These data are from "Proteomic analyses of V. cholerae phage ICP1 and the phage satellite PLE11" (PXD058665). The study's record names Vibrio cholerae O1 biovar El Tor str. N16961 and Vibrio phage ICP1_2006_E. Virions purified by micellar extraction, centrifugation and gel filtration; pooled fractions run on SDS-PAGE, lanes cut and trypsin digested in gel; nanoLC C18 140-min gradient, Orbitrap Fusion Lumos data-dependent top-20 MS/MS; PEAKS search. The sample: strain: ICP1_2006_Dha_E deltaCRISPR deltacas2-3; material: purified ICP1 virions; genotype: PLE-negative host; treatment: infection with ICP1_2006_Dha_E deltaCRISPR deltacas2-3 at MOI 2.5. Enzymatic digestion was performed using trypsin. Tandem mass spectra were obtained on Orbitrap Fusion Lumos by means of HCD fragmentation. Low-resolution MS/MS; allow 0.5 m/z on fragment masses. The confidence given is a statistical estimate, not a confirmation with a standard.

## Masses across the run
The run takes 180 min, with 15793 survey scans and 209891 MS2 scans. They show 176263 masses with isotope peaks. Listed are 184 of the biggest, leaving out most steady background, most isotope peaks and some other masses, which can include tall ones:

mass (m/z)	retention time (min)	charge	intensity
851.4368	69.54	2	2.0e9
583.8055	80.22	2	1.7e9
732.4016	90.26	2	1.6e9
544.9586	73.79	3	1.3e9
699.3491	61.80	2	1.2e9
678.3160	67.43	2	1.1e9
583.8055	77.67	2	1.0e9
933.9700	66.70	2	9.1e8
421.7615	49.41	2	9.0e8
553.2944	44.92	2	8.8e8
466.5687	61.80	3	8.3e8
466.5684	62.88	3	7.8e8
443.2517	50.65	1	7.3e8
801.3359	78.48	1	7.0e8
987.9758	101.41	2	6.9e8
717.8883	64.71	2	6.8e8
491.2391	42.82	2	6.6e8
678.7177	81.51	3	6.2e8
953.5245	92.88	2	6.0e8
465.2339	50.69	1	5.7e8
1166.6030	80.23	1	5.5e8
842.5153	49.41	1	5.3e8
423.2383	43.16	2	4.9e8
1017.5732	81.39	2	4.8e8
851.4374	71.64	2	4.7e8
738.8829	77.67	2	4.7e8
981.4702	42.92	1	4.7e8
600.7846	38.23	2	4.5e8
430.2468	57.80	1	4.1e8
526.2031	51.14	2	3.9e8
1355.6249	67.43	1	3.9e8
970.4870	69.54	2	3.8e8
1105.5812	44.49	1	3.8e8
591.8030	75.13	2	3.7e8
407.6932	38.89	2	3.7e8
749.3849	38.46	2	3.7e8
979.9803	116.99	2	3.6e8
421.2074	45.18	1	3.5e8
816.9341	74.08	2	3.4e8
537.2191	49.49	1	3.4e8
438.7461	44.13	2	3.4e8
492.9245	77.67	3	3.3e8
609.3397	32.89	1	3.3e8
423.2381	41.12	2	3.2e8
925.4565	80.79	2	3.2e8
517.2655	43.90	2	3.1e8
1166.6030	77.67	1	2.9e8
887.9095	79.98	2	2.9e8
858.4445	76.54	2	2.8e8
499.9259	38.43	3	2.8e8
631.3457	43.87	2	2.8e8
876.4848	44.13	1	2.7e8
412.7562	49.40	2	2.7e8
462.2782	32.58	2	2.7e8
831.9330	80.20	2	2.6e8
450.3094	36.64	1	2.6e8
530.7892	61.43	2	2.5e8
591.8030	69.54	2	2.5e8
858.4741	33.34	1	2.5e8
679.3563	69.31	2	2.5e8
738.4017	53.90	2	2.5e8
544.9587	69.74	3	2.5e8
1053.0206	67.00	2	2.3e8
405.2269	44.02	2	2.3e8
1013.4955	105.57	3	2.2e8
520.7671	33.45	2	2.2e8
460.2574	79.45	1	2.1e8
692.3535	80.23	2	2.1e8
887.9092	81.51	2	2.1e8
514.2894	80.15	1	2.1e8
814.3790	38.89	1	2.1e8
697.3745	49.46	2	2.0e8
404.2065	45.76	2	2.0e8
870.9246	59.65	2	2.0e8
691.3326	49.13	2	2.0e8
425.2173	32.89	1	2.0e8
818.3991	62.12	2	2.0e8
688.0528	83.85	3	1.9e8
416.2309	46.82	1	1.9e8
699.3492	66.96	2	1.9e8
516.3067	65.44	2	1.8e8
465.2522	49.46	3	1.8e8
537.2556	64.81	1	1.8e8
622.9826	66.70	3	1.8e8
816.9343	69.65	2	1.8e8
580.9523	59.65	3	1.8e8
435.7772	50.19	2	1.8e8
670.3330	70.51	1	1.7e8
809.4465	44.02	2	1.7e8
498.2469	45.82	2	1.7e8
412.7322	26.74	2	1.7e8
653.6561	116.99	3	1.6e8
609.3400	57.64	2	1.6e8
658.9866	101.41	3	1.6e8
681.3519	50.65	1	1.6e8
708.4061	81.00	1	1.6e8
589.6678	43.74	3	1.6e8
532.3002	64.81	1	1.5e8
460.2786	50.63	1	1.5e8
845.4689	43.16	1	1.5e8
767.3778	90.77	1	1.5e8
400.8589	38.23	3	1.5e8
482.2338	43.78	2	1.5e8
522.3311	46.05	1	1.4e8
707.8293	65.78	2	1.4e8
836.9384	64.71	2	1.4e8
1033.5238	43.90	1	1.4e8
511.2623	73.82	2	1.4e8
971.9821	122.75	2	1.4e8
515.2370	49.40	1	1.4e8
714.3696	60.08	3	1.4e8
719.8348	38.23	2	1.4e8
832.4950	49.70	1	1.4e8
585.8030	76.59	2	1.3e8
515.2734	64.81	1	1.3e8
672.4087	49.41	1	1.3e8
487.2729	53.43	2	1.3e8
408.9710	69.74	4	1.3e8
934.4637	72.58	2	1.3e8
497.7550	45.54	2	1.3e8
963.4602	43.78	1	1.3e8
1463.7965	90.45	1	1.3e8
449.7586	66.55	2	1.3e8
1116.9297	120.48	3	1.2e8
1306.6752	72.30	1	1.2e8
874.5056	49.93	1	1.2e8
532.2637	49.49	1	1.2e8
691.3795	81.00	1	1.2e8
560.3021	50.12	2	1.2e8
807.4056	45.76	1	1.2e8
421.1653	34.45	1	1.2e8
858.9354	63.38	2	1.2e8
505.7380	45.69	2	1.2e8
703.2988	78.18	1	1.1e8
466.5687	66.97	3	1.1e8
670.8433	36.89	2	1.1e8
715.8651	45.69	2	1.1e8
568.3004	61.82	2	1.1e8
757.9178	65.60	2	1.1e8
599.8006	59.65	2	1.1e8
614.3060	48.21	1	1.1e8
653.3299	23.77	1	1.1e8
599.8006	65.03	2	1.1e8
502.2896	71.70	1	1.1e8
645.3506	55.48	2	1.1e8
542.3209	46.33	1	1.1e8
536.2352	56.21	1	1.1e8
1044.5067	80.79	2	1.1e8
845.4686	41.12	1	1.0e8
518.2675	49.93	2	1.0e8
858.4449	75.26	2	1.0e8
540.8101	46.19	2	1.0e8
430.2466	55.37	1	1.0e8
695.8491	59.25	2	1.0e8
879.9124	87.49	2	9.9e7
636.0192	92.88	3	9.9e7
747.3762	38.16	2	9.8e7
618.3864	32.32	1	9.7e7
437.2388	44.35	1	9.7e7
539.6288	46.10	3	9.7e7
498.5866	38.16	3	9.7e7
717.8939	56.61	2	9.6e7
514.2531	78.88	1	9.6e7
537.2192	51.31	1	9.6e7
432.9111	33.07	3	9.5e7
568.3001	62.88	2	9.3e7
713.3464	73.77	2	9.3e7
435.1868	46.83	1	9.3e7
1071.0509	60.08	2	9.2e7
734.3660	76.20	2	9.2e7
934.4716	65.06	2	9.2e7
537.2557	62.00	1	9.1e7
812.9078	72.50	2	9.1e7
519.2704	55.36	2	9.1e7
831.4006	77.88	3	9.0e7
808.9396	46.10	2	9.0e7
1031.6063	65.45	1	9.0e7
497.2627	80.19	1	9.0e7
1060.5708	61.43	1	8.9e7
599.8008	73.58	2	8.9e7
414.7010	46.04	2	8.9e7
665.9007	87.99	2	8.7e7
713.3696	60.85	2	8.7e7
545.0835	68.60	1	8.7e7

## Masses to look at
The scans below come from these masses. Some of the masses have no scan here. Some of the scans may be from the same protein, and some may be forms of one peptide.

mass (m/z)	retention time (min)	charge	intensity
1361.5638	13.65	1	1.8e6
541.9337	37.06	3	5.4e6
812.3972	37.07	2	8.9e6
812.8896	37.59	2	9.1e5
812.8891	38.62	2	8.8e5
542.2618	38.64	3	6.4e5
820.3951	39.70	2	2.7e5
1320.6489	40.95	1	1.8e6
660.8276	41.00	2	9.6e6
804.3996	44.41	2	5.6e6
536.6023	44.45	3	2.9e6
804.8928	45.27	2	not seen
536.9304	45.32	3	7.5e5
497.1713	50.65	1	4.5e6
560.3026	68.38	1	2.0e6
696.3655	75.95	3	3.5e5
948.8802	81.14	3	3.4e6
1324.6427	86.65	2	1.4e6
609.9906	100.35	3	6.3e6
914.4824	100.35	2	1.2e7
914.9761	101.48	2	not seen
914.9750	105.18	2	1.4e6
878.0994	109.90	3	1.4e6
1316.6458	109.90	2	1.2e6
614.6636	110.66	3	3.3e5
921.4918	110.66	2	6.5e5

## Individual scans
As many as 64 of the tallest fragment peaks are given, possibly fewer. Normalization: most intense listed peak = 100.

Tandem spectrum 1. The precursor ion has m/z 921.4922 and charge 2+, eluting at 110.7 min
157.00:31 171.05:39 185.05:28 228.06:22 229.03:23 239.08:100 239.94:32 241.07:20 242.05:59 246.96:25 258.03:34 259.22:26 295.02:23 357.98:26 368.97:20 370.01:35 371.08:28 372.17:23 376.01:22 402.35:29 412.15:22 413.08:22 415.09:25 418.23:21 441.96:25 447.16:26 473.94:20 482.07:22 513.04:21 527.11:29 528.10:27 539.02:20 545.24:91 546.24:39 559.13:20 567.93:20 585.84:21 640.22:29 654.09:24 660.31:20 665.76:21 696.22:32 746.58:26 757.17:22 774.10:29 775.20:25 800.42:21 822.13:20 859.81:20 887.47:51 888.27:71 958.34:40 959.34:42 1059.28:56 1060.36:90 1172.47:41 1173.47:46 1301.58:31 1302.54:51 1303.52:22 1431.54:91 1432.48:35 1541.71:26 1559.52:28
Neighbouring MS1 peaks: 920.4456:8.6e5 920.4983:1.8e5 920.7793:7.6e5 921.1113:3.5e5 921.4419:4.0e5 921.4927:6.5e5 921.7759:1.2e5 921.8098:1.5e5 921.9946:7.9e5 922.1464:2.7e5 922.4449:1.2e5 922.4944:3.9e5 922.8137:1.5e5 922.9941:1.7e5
Interpretation: VAIQEEITALNDE[+14.0157]LNR
Match confidence: fairly high
Not ruled out: none in contention
Source protein: Flagellin D (flaD, P0C6C6, Vibrio cholerae) (or a close relative)
Marked peaks: y4 545.24, y9 1059.28, y7 887.47, y10 1172.47, y8 958.34, b2 171.05, y4 13C 546.24, y1-H2O 157.00, y11 1301.58, y3 402.35, y6 774.10, y13-NH3 1541.71, b4 412.15, y6-NH3 757.17, y5 660.31

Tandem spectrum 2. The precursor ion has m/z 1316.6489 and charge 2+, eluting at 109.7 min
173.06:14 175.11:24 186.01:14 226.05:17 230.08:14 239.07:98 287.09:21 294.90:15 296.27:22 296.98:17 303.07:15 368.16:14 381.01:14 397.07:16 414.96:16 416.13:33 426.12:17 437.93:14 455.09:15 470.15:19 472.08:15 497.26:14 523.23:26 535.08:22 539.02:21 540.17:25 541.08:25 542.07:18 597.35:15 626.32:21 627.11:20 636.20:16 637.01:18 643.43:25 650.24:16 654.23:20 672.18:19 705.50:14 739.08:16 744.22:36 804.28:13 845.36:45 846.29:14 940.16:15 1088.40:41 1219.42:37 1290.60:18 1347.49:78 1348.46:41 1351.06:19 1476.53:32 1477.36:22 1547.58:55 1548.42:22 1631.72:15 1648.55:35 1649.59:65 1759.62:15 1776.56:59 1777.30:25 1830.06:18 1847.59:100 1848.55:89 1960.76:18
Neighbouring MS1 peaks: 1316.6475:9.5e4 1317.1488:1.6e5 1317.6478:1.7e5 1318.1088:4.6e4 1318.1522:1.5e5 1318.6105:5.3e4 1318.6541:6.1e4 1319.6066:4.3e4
Interpretation: NANDGISIAQTAEGAMNETTNILQR
Match confidence: high
Not ruled out: none in contention
Source protein: Flagellin D (flaD, P0C6C6, Vibrio cholerae) (or a close relative)
Marked peaks: y17 1847.59, y17 13C 1848.55, y12 1347.49, y16 1776.56, y14 1547.58, y7 845.36, y9 1088.40, y12 13C 1348.46, y10 1219.42, y6 744.22, y15 1648.55, y3 416.13, y13 1476.53, y1 175.11, y14 13C 1548.42, y13 13C 1477.36, b7-H2O 654.23, b7 672.18, y11 1290.60, y18 1960.76, b4 414.96, b4-H2O 397.07, b5 472.08, y2 303.07, y16-NH3 or a18 1759.62, b5-NH3 455.09, y7 13C 846.29, b2 186.01

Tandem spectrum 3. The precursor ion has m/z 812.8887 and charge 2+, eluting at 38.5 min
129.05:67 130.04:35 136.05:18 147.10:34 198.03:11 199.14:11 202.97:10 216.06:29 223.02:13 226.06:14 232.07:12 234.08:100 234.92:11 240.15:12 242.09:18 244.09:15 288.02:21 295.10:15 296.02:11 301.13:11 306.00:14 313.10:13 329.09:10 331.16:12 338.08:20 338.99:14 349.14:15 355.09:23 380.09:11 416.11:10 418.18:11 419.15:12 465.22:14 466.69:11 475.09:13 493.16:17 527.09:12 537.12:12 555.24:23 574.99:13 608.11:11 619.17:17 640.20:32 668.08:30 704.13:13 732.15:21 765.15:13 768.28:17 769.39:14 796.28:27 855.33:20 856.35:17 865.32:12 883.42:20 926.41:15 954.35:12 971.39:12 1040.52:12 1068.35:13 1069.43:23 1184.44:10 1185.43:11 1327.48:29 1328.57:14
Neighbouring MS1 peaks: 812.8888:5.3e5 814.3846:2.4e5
Interpretation: M[+15.9949]RDLSLQSANGSN[+0.9840]SK
Match confidence: fairly high
Not ruled out: none in contention
Source protein: Flagellin D (flaD, P0C6C6, Vibrio cholerae) (or a close relative)
Marked peaks: y2 234.08, y1-H2O 129.05, y1 147.10, y2-H2O 216.06, b5 619.17, y5 493.16, y3 349.14, y8 765.15, b3 419.15, y4-H2O 418.18

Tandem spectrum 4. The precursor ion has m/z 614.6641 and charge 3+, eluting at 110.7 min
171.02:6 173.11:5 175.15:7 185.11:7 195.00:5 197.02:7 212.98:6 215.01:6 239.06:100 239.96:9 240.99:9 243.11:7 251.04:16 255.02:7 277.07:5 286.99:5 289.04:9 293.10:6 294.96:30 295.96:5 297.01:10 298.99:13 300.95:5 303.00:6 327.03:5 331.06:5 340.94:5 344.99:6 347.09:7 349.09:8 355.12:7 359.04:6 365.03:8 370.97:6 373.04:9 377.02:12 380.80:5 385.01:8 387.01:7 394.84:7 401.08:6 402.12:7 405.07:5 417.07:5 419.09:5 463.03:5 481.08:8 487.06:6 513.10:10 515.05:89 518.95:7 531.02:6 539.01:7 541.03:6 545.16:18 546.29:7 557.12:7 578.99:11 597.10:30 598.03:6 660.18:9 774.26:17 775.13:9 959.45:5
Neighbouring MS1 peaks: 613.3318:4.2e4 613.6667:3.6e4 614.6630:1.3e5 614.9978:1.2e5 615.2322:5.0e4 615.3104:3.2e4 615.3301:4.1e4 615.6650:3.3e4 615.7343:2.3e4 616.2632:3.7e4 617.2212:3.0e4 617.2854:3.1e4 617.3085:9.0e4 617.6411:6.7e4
Interpretation: VAIQEEITALNDE[+14.0157]LNR
Match confidence: very low
Not ruled out: none in contention
Source protein: Flagellin D (flaD, P0C6C6, Vibrio cholerae) (or a close relative), if the peptide is right
Marked peaks: y4 545.16, y6 774.26, a5 513.10, y2 289.04, y6 13C 775.13, y5 660.18, y1 175.15, y3 402.12, y4 13C 546.29, b2 171.02

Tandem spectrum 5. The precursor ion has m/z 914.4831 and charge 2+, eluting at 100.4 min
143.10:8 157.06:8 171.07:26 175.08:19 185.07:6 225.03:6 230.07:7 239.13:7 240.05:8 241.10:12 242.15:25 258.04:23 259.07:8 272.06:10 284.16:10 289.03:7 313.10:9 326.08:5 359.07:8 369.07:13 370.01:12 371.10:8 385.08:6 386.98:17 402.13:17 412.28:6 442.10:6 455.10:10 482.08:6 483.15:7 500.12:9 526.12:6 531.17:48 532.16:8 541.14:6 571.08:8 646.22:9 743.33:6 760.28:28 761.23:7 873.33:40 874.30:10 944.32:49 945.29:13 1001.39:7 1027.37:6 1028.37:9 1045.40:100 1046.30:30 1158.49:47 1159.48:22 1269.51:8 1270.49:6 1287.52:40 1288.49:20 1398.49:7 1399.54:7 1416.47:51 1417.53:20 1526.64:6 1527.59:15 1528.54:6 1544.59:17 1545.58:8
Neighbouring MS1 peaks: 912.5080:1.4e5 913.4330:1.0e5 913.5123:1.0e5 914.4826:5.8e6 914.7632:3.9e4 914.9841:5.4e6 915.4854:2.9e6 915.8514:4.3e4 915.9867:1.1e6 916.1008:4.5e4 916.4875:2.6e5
Against scan 1, this peptide measures about 14.02 Da lighter. The peaks in common include scan 1's b2, b4 and y3. Moved by the same mass: scan 1's y4 to 531.17, y5 to 646.22, y6 to 760.28, y7 to 873.33, y8 to 944.32.
Interpretation: VAIQEEITALNDELNR
Match confidence: high
Not ruled out: none in contention
Source protein: Flagellin D (flaD, P0C6C6, Vibrio cholerae) (or a close relative)
Marked peaks: y9 1045.40, y12 1416.47, y8 944.32, y4 531.17, y10 1158.49, y7 873.33, y11 1287.52, y9 13C 1046.30, y6 760.28, b2 171.07, y10 13C 1159.48, y12 13C 1417.53, y11 13C 1288.49, y1 175.08, y13 1544.59, y3 402.13, y13-NH3 1527.59, y8 13C 945.29, y2-NH3 272.06, b3 284.16, y7 13C 874.30, y9-NH3 1028.37, y5 646.22, y1-H2O 157.06, y4 13C 532.16, a2 143.10, y13 13C 1545.58, y12-NH3 1399.54, y2 289.03, y6 13C 761.23, y12-H2O 1398.49, y13-NH3 13C 1528.54, y13-H2O 1526.64, y9-H2O 1027.37, y6-NH3 743.33, b5 541.14, y3-NH3 385.08, b4 412.28

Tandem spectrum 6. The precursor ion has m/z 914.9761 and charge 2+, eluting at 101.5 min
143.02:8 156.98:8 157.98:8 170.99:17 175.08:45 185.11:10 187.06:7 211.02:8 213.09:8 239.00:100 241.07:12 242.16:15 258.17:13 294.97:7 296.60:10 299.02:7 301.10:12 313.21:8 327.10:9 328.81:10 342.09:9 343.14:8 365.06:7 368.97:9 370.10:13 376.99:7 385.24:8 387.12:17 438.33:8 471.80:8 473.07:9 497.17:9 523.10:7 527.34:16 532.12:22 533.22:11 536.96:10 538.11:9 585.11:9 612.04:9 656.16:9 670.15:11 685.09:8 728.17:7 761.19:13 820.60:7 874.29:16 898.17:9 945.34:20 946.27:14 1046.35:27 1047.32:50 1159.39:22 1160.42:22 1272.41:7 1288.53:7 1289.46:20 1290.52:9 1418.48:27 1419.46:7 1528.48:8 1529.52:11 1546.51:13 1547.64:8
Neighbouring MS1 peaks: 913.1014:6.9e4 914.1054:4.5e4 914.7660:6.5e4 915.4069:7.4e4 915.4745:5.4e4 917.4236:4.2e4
Against scan 1, the neutral mass is about 13.03 Da lighter. Recurring here: scan 1's b2. Shifted by that mass: scan 1's y4 to 532.12, y6 to 761.19, y7 to 874.29, y8 to 945.34, y9 to 1046.35.
Interpretation: VAIQEEITALNDELN[+0.9840]R
Match confidence: fairly high
Not ruled out: none in contention
Source protein: Flagellin D (flaD, P0C6C6, Vibrio cholerae) (or a close relative)
Marked peaks: y1 175.08, y9 1046.35, y10 1159.39, y4 532.12, y8 945.34, b2 170.99, y7 874.29, y8 13C 946.27, y6 761.19, b6 670.15, y8 2+ 473.07, y1-H2O 156.98, y13-NH3 1528.48, a2 143.02, b5-H2O 523.10, y11 1288.53

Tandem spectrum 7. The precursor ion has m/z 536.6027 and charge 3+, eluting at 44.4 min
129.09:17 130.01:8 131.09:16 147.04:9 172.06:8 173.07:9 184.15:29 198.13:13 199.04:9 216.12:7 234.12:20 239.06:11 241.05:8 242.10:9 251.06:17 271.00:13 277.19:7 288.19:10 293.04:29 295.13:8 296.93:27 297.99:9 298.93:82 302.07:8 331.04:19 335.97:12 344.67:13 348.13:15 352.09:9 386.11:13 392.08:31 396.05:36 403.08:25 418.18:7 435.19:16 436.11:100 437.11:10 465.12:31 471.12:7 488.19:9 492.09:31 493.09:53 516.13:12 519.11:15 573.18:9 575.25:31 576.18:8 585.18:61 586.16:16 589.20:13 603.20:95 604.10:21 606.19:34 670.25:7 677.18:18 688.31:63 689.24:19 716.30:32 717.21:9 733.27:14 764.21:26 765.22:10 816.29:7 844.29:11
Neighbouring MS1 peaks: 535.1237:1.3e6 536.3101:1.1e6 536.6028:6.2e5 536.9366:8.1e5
Interpretation: MRDLSLQSANGSNSK
Match confidence: high
Not ruled out: none in contention
Source protein: Flagellin D (flaD, P0C6C6, Vibrio cholerae) (or a close relative)
Marked peaks: b5 or y12 2+ 603.20, b13 2+ or a6 688.31, b5-H2O 585.18, y6 606.19, b6 716.30, a5 575.25, y5 492.09, y8 764.21, b3 403.08, y2 234.12, y3-NH3 331.04, y7 677.18, y4 435.19, y3 348.13, b3-NH3 386.11, b2-NH3 271.00, y6-NH3 589.20, b4 516.13, b7 844.29, b2 288.19, y8 13C 765.22, b6 13C 717.21, a4 488.19, y1 147.04, b5 2+ 302.07, y2-H2O 216.12, y4-NH3 418.18

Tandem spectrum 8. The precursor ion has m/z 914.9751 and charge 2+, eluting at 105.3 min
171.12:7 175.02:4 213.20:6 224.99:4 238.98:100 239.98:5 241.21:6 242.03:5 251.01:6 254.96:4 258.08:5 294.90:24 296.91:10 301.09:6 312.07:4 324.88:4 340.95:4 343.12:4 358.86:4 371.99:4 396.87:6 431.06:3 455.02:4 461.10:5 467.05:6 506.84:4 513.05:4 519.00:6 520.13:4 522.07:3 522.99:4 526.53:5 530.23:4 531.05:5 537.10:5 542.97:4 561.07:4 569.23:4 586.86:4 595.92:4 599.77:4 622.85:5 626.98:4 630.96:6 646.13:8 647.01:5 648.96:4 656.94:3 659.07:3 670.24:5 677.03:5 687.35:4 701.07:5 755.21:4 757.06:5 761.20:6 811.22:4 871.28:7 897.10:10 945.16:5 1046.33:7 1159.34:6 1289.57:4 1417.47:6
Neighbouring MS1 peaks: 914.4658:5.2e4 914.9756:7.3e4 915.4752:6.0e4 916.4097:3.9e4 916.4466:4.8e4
The same precursor as scan 6, but 4 min later. A modification may sit on another residue here, which would move the fragments between the two sites. Shared peaks include that scan's b2, b6, y1, y6, y8, y9 and y10.
Interpretation: VAIQEEITALN[+0.9840]DELNR
Match confidence: medium
Not ruled out: VAIQEEITALNDELN[+0.9840]R - very low
The doubt is over which residue is modified.
Source protein: Flagellin D (flaD, P0C6C6, Vibrio cholerae) (or a close relative)
Marked peaks, assuming the first: y5 646.13, b2 171.12, y9 1046.33, y6 761.20, y12 1417.47, y10 1159.34, b6 670.24, y8 945.16, y4 531.05, a7 755.21, y1 175.02, b5-H2O 522.99

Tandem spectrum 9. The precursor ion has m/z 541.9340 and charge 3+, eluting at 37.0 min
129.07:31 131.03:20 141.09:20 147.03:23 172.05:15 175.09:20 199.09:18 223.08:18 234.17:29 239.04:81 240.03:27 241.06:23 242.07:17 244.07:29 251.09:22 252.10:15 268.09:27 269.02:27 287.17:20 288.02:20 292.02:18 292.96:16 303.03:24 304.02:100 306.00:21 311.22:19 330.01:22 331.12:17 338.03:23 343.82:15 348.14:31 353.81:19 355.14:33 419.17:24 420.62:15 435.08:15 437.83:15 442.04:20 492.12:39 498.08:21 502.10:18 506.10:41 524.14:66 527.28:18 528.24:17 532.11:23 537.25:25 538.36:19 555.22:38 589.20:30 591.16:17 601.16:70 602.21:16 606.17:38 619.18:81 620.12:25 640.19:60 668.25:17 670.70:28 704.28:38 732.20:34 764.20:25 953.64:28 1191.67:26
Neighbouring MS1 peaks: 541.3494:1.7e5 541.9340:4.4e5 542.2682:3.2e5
Relative to scan 3, this peptide measures about 0.98 Da lighter. Shared peaks include that scan's b3, b5, y1 and y2.
Interpretation: M[+15.9949]RDLSLQSANGSNSK
Match confidence: high
Not ruled out: none in contention
Source protein: Flagellin D (flaD, P0C6C6, Vibrio cholerae) (or a close relative)
Marked peaks: b2 304.02, b5 619.18, b5-H2O 601.16, y5 492.12, y6 606.17, a6 704.28, b6 732.20, y3 348.14, y1-H2O 129.07, y6-NH3 589.20, y2 234.17, b5 13C 620.12, y8 764.20, b3 419.17, y1 147.03, b4 532.11, a5 591.16, y4 435.08

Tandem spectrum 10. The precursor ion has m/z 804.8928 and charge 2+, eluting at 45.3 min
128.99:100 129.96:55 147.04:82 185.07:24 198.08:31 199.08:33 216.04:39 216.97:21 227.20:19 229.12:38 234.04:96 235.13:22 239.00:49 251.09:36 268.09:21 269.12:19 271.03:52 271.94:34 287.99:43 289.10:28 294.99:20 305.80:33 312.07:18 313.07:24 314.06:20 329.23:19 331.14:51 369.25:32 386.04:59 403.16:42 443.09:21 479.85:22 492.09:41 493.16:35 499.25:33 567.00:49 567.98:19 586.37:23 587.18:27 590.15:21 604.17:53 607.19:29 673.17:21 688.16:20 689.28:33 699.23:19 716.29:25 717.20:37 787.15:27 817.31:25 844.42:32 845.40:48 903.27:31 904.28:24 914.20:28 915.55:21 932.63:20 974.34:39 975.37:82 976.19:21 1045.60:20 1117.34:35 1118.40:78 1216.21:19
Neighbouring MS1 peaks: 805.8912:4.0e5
Compared with scan 7, this peptide measures about 0.98 Da heavier. The peaks in common include scan 7's b2, b3, b6, b7, y1, y2 and y5.
Interpretation: MRDLSLQSAN[+0.9840]GSNSK
Match confidence: medium
Not ruled out: MRDLSLQSANGSN[+0.9840]SK - very low
The doubt is over which residue is modified.
Source protein: Flagellin D (flaD, P0C6C6, Vibrio cholerae) (or a close relative)
Marked peaks, assuming the first: y1-H2O 128.99, y2 234.04, y1 147.04, b3-NH3 386.04, y12 2+ 604.17, b2-NH3 271.03, b2 287.99, b3 403.16, y5 492.09, b10 1117.34, b7 844.42, y6 607.19, b6 716.29, y6-NH3 590.15, b13 2+ or a6 688.16, b6-NH3 699.23

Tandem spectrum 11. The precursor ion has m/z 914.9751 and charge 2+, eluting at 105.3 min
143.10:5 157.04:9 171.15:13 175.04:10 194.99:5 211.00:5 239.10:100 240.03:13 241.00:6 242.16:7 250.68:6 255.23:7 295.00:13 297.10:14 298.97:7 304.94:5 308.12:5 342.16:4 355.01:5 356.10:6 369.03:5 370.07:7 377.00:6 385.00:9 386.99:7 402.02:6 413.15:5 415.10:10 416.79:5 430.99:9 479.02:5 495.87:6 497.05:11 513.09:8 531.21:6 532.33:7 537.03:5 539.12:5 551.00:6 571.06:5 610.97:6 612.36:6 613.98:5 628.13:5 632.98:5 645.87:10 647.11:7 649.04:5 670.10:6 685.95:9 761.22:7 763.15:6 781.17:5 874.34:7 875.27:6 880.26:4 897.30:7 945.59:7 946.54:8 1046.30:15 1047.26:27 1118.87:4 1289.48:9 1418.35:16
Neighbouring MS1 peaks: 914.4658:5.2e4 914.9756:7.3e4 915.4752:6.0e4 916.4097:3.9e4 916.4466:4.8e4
The same precursor as scan 6, but 4 min later. A modification may sit on another residue here, which would move the fragments between the two sites. Recurring here: scan 6's b2, b6, y1, y6, y7, y8 and y9.
Interpretation: VAIQEEITALN[+0.9840]DELNR
Match confidence: medium
Not ruled out: VAIQEEITALNDELN[+0.9840]R - very low
The doubt is over which residue is modified.
Source protein: Flagellin D (flaD, P0C6C6, Vibrio cholerae) (or a close relative)
Marked peaks, assuming the first: y9 1046.30, b2 171.15, y1 175.04, y1-H2O 157.04, y4-H2O or a5 513.09, y8 945.59, y6 761.22, y7 874.34, b6 670.10, y3 402.02, y4 531.21, a2 143.10

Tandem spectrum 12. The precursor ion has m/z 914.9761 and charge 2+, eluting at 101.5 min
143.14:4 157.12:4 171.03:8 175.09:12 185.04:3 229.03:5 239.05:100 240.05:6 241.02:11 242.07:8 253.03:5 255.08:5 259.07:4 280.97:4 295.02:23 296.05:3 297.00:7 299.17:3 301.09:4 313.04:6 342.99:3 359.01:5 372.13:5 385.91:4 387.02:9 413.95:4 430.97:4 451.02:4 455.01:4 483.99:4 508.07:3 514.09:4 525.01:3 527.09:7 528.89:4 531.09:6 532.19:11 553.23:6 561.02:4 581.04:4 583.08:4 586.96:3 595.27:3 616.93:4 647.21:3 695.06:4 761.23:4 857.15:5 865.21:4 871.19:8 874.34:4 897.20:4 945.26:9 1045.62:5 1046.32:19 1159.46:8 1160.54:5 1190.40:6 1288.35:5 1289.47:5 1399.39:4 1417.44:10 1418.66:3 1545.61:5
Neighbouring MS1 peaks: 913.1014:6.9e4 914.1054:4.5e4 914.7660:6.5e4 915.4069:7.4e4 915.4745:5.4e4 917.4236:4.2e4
The same precursor as scan 6 and at about the same time. The peaks in common include that scan's b2, y1, y4, y6, y7, y8, y9 and y10.
Interpretation: VAIQEEITALNDELN[+0.9840]R
Match confidence: fairly high
Not ruled out: none in contention
Source protein: Flagellin D (flaD, P0C6C6, Vibrio cholerae) (or a close relative)
Marked peaks: y9 1046.32, y1 175.09, y4 532.19, y12 1417.44, y8 945.26, y10 1159.46, b2 171.03, y10 13C 1160.54, y13 1545.61, y6 761.23, a2 143.14, y7 874.34, y1-H2O 157.12, y4-H2O 514.09, y5 647.21

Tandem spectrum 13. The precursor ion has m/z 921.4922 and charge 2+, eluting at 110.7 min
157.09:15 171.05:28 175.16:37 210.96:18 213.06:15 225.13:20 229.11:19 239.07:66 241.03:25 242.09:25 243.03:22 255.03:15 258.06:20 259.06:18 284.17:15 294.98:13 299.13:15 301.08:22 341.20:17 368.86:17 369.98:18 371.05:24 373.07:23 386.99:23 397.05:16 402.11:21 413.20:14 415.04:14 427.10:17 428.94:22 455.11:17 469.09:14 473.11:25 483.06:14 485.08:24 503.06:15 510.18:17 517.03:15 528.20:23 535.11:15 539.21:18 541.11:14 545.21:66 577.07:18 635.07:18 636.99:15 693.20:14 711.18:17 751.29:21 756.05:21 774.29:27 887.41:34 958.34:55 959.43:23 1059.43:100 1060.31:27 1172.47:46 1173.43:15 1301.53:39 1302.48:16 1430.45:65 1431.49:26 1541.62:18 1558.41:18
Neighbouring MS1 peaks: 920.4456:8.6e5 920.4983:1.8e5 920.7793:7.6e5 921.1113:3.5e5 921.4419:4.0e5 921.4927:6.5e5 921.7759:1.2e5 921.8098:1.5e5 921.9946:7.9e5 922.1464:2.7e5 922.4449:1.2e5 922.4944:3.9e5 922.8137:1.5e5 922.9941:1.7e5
The same precursor as scan 1 and at about the same time. Recurring here: scan 1's y3, y4, y6, y7, y8, y9, y10 and y11.
Interpretation: VAIQEEITALNDE[+14.0157]LNR
Match confidence: fairly high
Not ruled out: none in contention
Source protein: Flagellin D (flaD, P0C6C6, Vibrio cholerae) (or a close relative)
Marked peaks: y9 1059.43, y4 545.21, y12 1430.45, y8 958.34, y10 1172.47, y11 1301.53, y1 175.16, y7 887.41, b2 171.05, y6 774.29, y9 13C 1060.31, y12 13C 1431.49, y8 13C 959.43, y4-NH3 528.20, y3 402.11, y13-NH3 1541.62, y11 13C 1302.48, y10 13C 1173.43, y1-H2O 157.09, b3 284.17, b5 541.11

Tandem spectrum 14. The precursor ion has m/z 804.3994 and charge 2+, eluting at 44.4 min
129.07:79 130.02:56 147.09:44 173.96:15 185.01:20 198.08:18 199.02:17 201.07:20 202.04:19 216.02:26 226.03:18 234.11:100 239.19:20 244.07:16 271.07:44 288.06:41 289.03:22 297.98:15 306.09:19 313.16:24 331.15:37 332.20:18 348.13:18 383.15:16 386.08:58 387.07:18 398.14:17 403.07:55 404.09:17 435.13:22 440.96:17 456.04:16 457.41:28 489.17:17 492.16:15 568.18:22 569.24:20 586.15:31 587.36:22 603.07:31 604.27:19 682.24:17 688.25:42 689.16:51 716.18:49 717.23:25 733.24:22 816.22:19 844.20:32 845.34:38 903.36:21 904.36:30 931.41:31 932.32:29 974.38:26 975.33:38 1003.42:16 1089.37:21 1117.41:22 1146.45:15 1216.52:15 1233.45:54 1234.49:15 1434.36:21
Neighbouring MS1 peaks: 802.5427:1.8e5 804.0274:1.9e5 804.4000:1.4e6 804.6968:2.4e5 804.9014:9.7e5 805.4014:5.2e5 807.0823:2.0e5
The same neutral mass as scan 7, at another charge and at about the same time. Recurring here: scan 7's b3, b6, b7, y1, y2, y3, y4 and y5.
Interpretation: MRDLSLQSANGSNSK
Match confidence: high
Not ruled out: none in contention
Source protein: Flagellin D (flaD, P0C6C6, Vibrio cholerae) (or a close relative)
Marked peaks: y2 234.11, y1-H2O 129.07, b3-NH3 386.08, b3 403.07, b6 716.18, y1 147.09, b2-NH3 271.07, a6 or b13 2+ 688.25, b2 288.06, b7 844.20, b5 603.07, b8 931.41, b5-NH3 586.15, y2-H2O 216.02, a9 974.38, b6 13C 717.23, y4 435.13, a8 903.36, b3-NH3 13C 387.07, y3 348.13, b3 13C 404.09, y5 492.16

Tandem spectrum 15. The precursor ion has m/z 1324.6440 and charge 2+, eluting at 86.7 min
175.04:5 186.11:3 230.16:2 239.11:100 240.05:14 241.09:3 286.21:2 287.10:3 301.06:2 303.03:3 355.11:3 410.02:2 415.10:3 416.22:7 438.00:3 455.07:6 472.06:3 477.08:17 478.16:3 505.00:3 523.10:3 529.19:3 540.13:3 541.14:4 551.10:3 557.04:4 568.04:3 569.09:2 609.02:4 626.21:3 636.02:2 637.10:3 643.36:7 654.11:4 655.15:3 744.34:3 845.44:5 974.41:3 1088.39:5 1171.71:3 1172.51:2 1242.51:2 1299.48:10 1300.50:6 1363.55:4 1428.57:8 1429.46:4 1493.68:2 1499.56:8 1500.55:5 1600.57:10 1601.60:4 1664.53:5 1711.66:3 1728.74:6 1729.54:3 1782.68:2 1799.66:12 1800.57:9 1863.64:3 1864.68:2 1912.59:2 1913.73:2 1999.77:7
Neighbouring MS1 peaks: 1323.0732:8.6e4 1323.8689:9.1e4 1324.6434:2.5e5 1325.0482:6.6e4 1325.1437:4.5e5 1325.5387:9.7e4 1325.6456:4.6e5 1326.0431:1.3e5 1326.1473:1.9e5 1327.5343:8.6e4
Compared with scan 2, this peptide measures about 15.99 Da heavier. Shared peaks include scan 2's b4, b5, y1, y2, y3, y6, y7 and y9. Moved by the same mass: scan 2's y12 to 1363.55.
Interpretation: NANDGISIAQTAEGAM[+15.9949]NETTNILQR
Match confidence: high
Not ruled out: none in contention
Source protein: Flagellin D (flaD, P0C6C6, Vibrio cholerae) (or a close relative)
Marked peaks: y5 643.36, y3 416.22, b5-NH3 455.07, y9 1088.39, y1 175.04, y7 845.44, b7-H2O 654.11, y12 1363.55, b6-NH3 568.04, y2 303.03, y5-NH3 626.21, b2 186.11, b4 415.10, b5 472.06, y4 529.19, y8 974.41, y6 744.34

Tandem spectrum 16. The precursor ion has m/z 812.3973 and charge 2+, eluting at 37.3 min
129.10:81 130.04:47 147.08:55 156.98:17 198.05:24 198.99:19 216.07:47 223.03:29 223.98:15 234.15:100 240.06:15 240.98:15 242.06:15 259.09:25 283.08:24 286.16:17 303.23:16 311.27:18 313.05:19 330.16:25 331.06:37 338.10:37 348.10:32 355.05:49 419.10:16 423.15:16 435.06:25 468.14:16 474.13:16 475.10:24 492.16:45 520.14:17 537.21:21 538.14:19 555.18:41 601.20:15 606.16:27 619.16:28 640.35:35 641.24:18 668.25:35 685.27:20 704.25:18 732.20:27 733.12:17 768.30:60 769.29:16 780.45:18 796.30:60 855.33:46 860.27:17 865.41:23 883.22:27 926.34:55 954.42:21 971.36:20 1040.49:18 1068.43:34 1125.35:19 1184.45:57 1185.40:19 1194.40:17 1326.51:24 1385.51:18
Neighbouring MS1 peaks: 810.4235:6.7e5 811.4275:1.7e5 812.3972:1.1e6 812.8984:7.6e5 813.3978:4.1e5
Same neutral mass as scan 9, in a different charge state and at about the same time. Shared peaks include scan 9's b5, b6, y1, y2, y3, y4, y5 and y6.
Interpretation: M[+15.9949]RDLSLQSANGSNSK
Match confidence: high
Not ruled out: none in contention
Source protein: Flagellin D (flaD, P0C6C6, Vibrio cholerae) (or a close relative)
Marked peaks: y2 234.15, y1-H2O 129.10, y1 147.08, y5 492.16, y3 348.10, b5 619.16, y6 606.16, b6 732.20, y4 435.06, y3-H2O or y7-H2O 2+ 330.16, y5-NH3 475.10, a6 704.25, b7 860.27, b2-H2O 286.16, b3 419.10, y5-H2O or b8 2+ 474.13, b5-H2O 601.20

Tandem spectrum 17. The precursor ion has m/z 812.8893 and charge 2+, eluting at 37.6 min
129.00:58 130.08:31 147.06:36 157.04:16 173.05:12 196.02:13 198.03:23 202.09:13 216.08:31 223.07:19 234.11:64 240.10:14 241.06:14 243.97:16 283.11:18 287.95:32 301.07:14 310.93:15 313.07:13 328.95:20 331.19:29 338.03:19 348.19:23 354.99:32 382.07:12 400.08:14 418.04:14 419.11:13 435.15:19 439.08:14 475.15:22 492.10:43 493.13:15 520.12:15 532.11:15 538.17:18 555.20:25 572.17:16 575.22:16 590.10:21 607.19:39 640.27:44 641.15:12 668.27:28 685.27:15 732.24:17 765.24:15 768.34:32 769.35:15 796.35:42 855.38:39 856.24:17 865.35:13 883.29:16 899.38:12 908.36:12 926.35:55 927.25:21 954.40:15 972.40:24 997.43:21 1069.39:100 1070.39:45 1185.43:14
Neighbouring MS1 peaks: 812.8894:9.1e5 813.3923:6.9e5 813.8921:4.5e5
Same precursor as scan 3. A modification may sit on another residue here, which would move the fragments between the two sites. Shared peaks include scan 3's b3, y1, y2 and y8.
Interpretation: M[+15.9949]RDLSLQSAN[+0.9840]GSNSK
Match confidence: fairly high
Not ruled out: none in contention
Source protein: Flagellin D (flaD, P0C6C6, Vibrio cholerae) (or a close relative)
Marked peaks: y2 234.11, y1-H2O 129.00, y5 492.10, y6 607.19, y1 147.06, y2-H2O 216.08, y3 348.19, y5-NH3 475.15, y4 435.15, b6 732.24, y5 13C 493.13, y8 765.24, b4 532.11, b3 419.11

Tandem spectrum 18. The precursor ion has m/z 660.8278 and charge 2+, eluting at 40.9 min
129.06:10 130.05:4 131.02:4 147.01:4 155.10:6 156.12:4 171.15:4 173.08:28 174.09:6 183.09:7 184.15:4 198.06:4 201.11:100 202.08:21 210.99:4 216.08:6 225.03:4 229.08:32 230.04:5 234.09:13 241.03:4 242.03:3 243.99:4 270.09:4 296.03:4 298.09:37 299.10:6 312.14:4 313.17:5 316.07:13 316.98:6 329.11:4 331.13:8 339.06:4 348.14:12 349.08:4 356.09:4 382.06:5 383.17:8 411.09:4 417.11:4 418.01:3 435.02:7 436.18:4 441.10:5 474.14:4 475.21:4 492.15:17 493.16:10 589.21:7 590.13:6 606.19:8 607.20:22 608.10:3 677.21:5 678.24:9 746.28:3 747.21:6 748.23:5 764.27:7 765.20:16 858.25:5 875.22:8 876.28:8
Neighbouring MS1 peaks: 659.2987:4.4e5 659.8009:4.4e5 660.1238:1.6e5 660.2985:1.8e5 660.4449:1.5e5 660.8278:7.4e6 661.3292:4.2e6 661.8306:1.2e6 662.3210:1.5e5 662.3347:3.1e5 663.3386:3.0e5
Relative to scan 14, this peptide measures about 287.14 Da lighter. The peaks in common include that scan's y1, y2, y3 and y5. Shifted by that mass: that scan's b5 to 316.07 (b3 here).
Interpretation: DLSLQSANGSNSK
Match confidence: high
Not ruled out: none in contention
Source protein: Flagellin D (flaD, P0C6C6, Vibrio cholerae) (or a close relative)
Marked peaks: a2 201.11, b3-H2O 298.09, b2 229.08, y5 492.15, b3 316.07, y2 234.09, y3 348.14, y1-H2O 129.06, y3-NH3 331.13, y6 606.19, y6-NH3 589.21, y8 764.27, y8-NH3 747.21, y2-H2O 216.08, y7 677.21, y5-NH3 475.21, y1 147.01, y5-H2O 474.14, b4-H2O 411.09, b2-H2O 210.99, y4-H2O 417.11, y8-H2O 746.28

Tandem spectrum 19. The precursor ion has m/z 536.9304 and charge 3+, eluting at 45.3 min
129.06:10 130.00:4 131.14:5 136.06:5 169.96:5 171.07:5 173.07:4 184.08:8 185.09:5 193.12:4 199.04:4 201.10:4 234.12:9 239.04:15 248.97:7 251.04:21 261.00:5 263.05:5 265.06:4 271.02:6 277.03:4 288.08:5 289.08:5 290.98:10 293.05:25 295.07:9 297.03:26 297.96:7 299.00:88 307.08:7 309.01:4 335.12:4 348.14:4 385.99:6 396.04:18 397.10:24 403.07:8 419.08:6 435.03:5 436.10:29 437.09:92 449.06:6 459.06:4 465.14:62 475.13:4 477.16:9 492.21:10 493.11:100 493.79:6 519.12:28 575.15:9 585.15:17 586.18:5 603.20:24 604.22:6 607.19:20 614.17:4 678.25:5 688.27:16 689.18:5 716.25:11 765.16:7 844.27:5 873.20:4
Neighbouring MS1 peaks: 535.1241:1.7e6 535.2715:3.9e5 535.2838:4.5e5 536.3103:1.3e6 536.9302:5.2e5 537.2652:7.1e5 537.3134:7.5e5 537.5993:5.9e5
Relative to scan 7, the neutral mass is about 0.98 Da heavier. The peaks in common include scan 7's b2, b3, b6, b7, y2, y3 and y5.
Interpretation: MRDLSLQSAN[+0.9840]GSNSK
Match confidence: fairly high
Not ruled out: none in contention
Source protein: Flagellin D (flaD, P0C6C6, Vibrio cholerae) (or a close relative)
Marked peaks: b5 603.20, y6 607.19, b5-H2O 585.15, b13 2+ or a6 688.27, b6 716.25, y1-H2O 129.06, y5 492.21, y2 234.12, b3 403.07, b5 13C 604.22, b2-NH3 271.02, y7 678.25, b2 288.08, b7 844.27, y3 348.14, y5-NH3 475.13

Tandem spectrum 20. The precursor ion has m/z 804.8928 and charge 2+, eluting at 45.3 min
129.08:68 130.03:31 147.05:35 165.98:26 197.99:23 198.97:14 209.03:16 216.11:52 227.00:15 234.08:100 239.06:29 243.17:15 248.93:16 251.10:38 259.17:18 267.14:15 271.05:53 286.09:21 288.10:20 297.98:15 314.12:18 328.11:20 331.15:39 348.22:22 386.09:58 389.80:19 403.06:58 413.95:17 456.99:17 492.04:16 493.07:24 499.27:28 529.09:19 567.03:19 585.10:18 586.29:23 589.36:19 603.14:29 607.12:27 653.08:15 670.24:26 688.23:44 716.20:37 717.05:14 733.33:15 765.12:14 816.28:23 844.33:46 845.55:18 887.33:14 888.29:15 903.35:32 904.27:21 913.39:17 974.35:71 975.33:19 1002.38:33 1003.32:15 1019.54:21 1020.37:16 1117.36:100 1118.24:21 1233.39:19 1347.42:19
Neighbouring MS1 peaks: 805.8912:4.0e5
Same neutral mass as scan 19, at another charge and at about the same time. Shared peaks include scan 19's b3, b5, b6, b7, y2, y3, y5 and y6.
Interpretation: MRDLSLQSAN[+0.9840]GSNSK
Match confidence: fairly high
Not ruled out: none in contention
Source protein: Flagellin D (flaD, P0C6C6, Vibrio cholerae) (or a close relative)
Marked peaks: b10 1117.36, y2 234.08, y1-H2O 129.08, b3 403.06, b3-NH3 386.09, b2-NH3 271.05, b7 844.33, a6 or b13 2+ 688.23, b6 716.20, y1 147.05, b9 1002.38, b5 603.14, b4-NH3 499.27, y6 607.12, a7 816.28, b5-NH3 586.29, y3 348.22, b10 13C 1118.24, b2 288.10, b5-H2O 585.10, b8-H2O 913.39, y5 492.04, b9 13C 1003.32, b6 13C 717.05, y8 765.12

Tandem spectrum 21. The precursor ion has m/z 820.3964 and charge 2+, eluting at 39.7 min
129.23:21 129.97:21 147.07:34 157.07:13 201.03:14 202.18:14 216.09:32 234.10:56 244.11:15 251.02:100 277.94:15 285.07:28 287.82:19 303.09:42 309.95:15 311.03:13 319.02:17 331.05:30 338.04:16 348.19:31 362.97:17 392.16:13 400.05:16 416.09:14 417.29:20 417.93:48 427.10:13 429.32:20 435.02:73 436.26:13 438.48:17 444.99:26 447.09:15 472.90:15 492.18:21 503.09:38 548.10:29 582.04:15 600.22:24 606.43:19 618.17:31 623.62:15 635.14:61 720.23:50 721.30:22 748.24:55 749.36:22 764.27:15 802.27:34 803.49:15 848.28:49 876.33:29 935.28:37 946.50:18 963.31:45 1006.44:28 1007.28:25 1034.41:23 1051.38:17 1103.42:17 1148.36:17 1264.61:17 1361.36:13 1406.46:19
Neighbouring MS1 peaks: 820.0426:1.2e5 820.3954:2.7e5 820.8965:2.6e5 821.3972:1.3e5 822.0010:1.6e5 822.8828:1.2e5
Compared with scan 7, this peptide measures about 31.99 Da heavier. Shared peaks include scan 7's y1, y2, y3, y5 and y8. Moved by the same mass: that scan's b4 to 548.10, b6 to 748.24, b7 to 876.33.
Interpretation: M[+31.9898]RDLSLQSANGSNSK
Match confidence: medium
Not ruled out: none in contention
Source protein: Flagellin D (flaD, P0C6C6, Vibrio cholerae) (or a close relative), if the peptide is right
Marked peaks: b3 or y4 435.02, b5 635.14, y2 234.10, b6 748.24, a6 720.23, b3-NH3 417.93, b8 963.31, y10 2+ 503.09, y1 147.07, b5-NH3 618.17, y3 348.19, y3-NH3 331.05, b4 548.10, b7 876.33, b9 1034.41, b6 13C 749.36, y1-NH3 129.97, y5 492.18, b13 1406.46, b10 1148.36, y8 764.27, y9 2+ 447.09

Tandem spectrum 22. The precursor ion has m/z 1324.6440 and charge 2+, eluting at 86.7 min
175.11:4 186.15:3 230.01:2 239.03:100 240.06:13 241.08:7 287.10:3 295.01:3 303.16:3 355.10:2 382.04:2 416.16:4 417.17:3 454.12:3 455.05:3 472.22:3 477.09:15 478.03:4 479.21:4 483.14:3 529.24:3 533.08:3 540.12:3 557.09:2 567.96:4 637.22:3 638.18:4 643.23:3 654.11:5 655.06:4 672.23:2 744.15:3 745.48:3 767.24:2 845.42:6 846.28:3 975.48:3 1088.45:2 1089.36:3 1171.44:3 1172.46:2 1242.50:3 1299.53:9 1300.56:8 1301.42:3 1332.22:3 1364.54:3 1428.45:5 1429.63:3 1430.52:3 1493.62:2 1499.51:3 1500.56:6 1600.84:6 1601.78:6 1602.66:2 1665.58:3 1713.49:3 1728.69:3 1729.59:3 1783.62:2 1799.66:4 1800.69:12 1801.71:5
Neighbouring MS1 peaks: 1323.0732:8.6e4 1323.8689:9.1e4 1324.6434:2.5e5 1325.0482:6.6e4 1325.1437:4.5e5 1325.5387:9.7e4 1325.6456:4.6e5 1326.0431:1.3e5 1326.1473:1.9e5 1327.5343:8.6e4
The same precursor as scan 15 and at about the same time. Recurring here: that scan's b5, y1, y2, y3, y4, y5, y7 and y9.
Interpretation: NANDGISIAQTAEGAM[+15.9949]NETTNILQR
Match confidence: fairly high
Not ruled out: none in contention
Source protein: Flagellin D (flaD, P0C6C6, Vibrio cholerae) (or a close relative)
Marked peaks: y7 845.42, b7-H2O 654.11, y1 175.11, y3 416.16, b5 472.22, y5 643.23, b5-NH3 455.05, y4 529.24, b2 186.15, y7 13C 846.28, y2 303.16, b5-H2O 454.12, a6 557.09, b7 672.23, y9 1088.45, b8-H2O 767.24

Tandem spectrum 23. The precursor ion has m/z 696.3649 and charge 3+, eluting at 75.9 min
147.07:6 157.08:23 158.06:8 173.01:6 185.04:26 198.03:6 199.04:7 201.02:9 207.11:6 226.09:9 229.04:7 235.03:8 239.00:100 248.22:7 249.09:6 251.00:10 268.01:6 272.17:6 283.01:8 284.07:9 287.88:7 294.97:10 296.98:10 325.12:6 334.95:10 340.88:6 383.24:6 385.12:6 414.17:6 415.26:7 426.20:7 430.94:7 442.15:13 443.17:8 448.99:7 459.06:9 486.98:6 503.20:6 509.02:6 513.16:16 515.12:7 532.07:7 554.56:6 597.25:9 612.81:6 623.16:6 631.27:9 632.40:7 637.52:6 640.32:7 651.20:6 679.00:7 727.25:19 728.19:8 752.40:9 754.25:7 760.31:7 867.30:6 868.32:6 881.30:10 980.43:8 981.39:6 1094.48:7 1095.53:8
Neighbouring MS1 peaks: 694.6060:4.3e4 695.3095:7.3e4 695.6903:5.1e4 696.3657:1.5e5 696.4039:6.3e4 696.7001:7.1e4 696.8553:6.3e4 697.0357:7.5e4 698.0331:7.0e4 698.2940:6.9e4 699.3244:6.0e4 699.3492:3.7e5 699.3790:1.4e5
Interpretation: IAETTSFGGN[+0.9840]KLLNGTFSTK
Match confidence: low
Not ruled out: IAETTSFGGNKLLN[+0.9840]GTFSTK - very low
The doubt is over which residue is modified.
Source protein: Flagellin D (flaD, P0C6C6, Vibrio cholerae)
Marked peaks, assuming the first: b2 185.04, a2 157.08, y3 334.95, y9 980.43, y6 640.32, y7 754.25, b4 415.26, y2 248.22, y1 147.07, y9 13C 981.39, y8 867.30

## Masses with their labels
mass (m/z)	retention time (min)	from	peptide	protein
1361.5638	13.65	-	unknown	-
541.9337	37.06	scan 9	M[+15.9949]RDLSLQSANGSNSK	flaD (or a close relative)
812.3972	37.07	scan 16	M[+15.9949]RDLSLQSANGSNSK	flaD (or a close relative)
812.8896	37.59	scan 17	M[+15.9949]RDLSLQSAN[+0.9840]GSNSK	flaD (or a close relative)
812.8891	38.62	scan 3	M[+15.9949]RDLSLQSANGSN[+0.9840]SK	flaD (or a close relative)
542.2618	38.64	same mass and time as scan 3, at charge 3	M[+15.9949]RDLSLQSANGSN[+0.9840]SK	flaD (or a close relative)
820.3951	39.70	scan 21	M[+31.9898]RDLSLQSANGSNSK (uncertain)	flaD (or a close relative), if the peptide is right
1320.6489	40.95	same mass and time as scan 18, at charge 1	DLSLQSANGSNSK	flaD (or a close relative)
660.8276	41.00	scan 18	DLSLQSANGSNSK	flaD (or a close relative)
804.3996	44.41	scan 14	MRDLSLQSANGSNSK	flaD (or a close relative)
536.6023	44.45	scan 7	MRDLSLQSANGSNSK	flaD (or a close relative)
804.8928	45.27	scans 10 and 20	MRDLSLQSAN[+0.9840]GSNSK	flaD (or a close relative)
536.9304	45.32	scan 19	MRDLSLQSAN[+0.9840]GSNSK	flaD (or a close relative)
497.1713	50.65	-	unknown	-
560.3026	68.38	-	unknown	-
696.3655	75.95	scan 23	IAETTSFGGN[+0.9840]KLLNGTFSTK (site uncertain)	flaD
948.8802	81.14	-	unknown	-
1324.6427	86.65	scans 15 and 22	NANDGISIAQTAEGAM[+15.9949]NETTNILQR	flaD (or a close relative)
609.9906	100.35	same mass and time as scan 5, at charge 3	VAIQEEITALNDELNR	flaD (or a close relative)
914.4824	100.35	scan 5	VAIQEEITALNDELNR	flaD (or a close relative)
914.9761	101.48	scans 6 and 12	VAIQEEITALNDELN[+0.9840]R	flaD (or a close relative)
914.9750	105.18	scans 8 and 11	VAIQEEITALN[+0.9840]DELNR (site uncertain)	flaD (or a close relative)
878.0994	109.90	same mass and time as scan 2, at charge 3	NANDGISIAQTAEGAMNETTNILQR	flaD (or a close relative)
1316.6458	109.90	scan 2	NANDGISIAQTAEGAMNETTNILQR	flaD (or a close relative)
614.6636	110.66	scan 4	VAIQEEITALNDE[+14.0157]LNR (only a guess)	flaD (or a close relative), if the peptide is right
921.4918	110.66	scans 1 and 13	VAIQEEITALNDE[+14.0157]LNR	flaD (or a close relative)

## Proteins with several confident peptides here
- Scans 1, 2, 3, 5, 6, 7, 8, 9, 10, 11, 12, 13, 14, 15, 16, 17, 18, 19, 20, 22 and 23: 5 peptides of Flagellin D (flaD, P0C6C6, Vibrio cholerae). These scans cover residues 67-106 and 110-145 of its 377 residues. 4 of the peptides could also come from a close relative. Scans 4 and 21 may belong here too.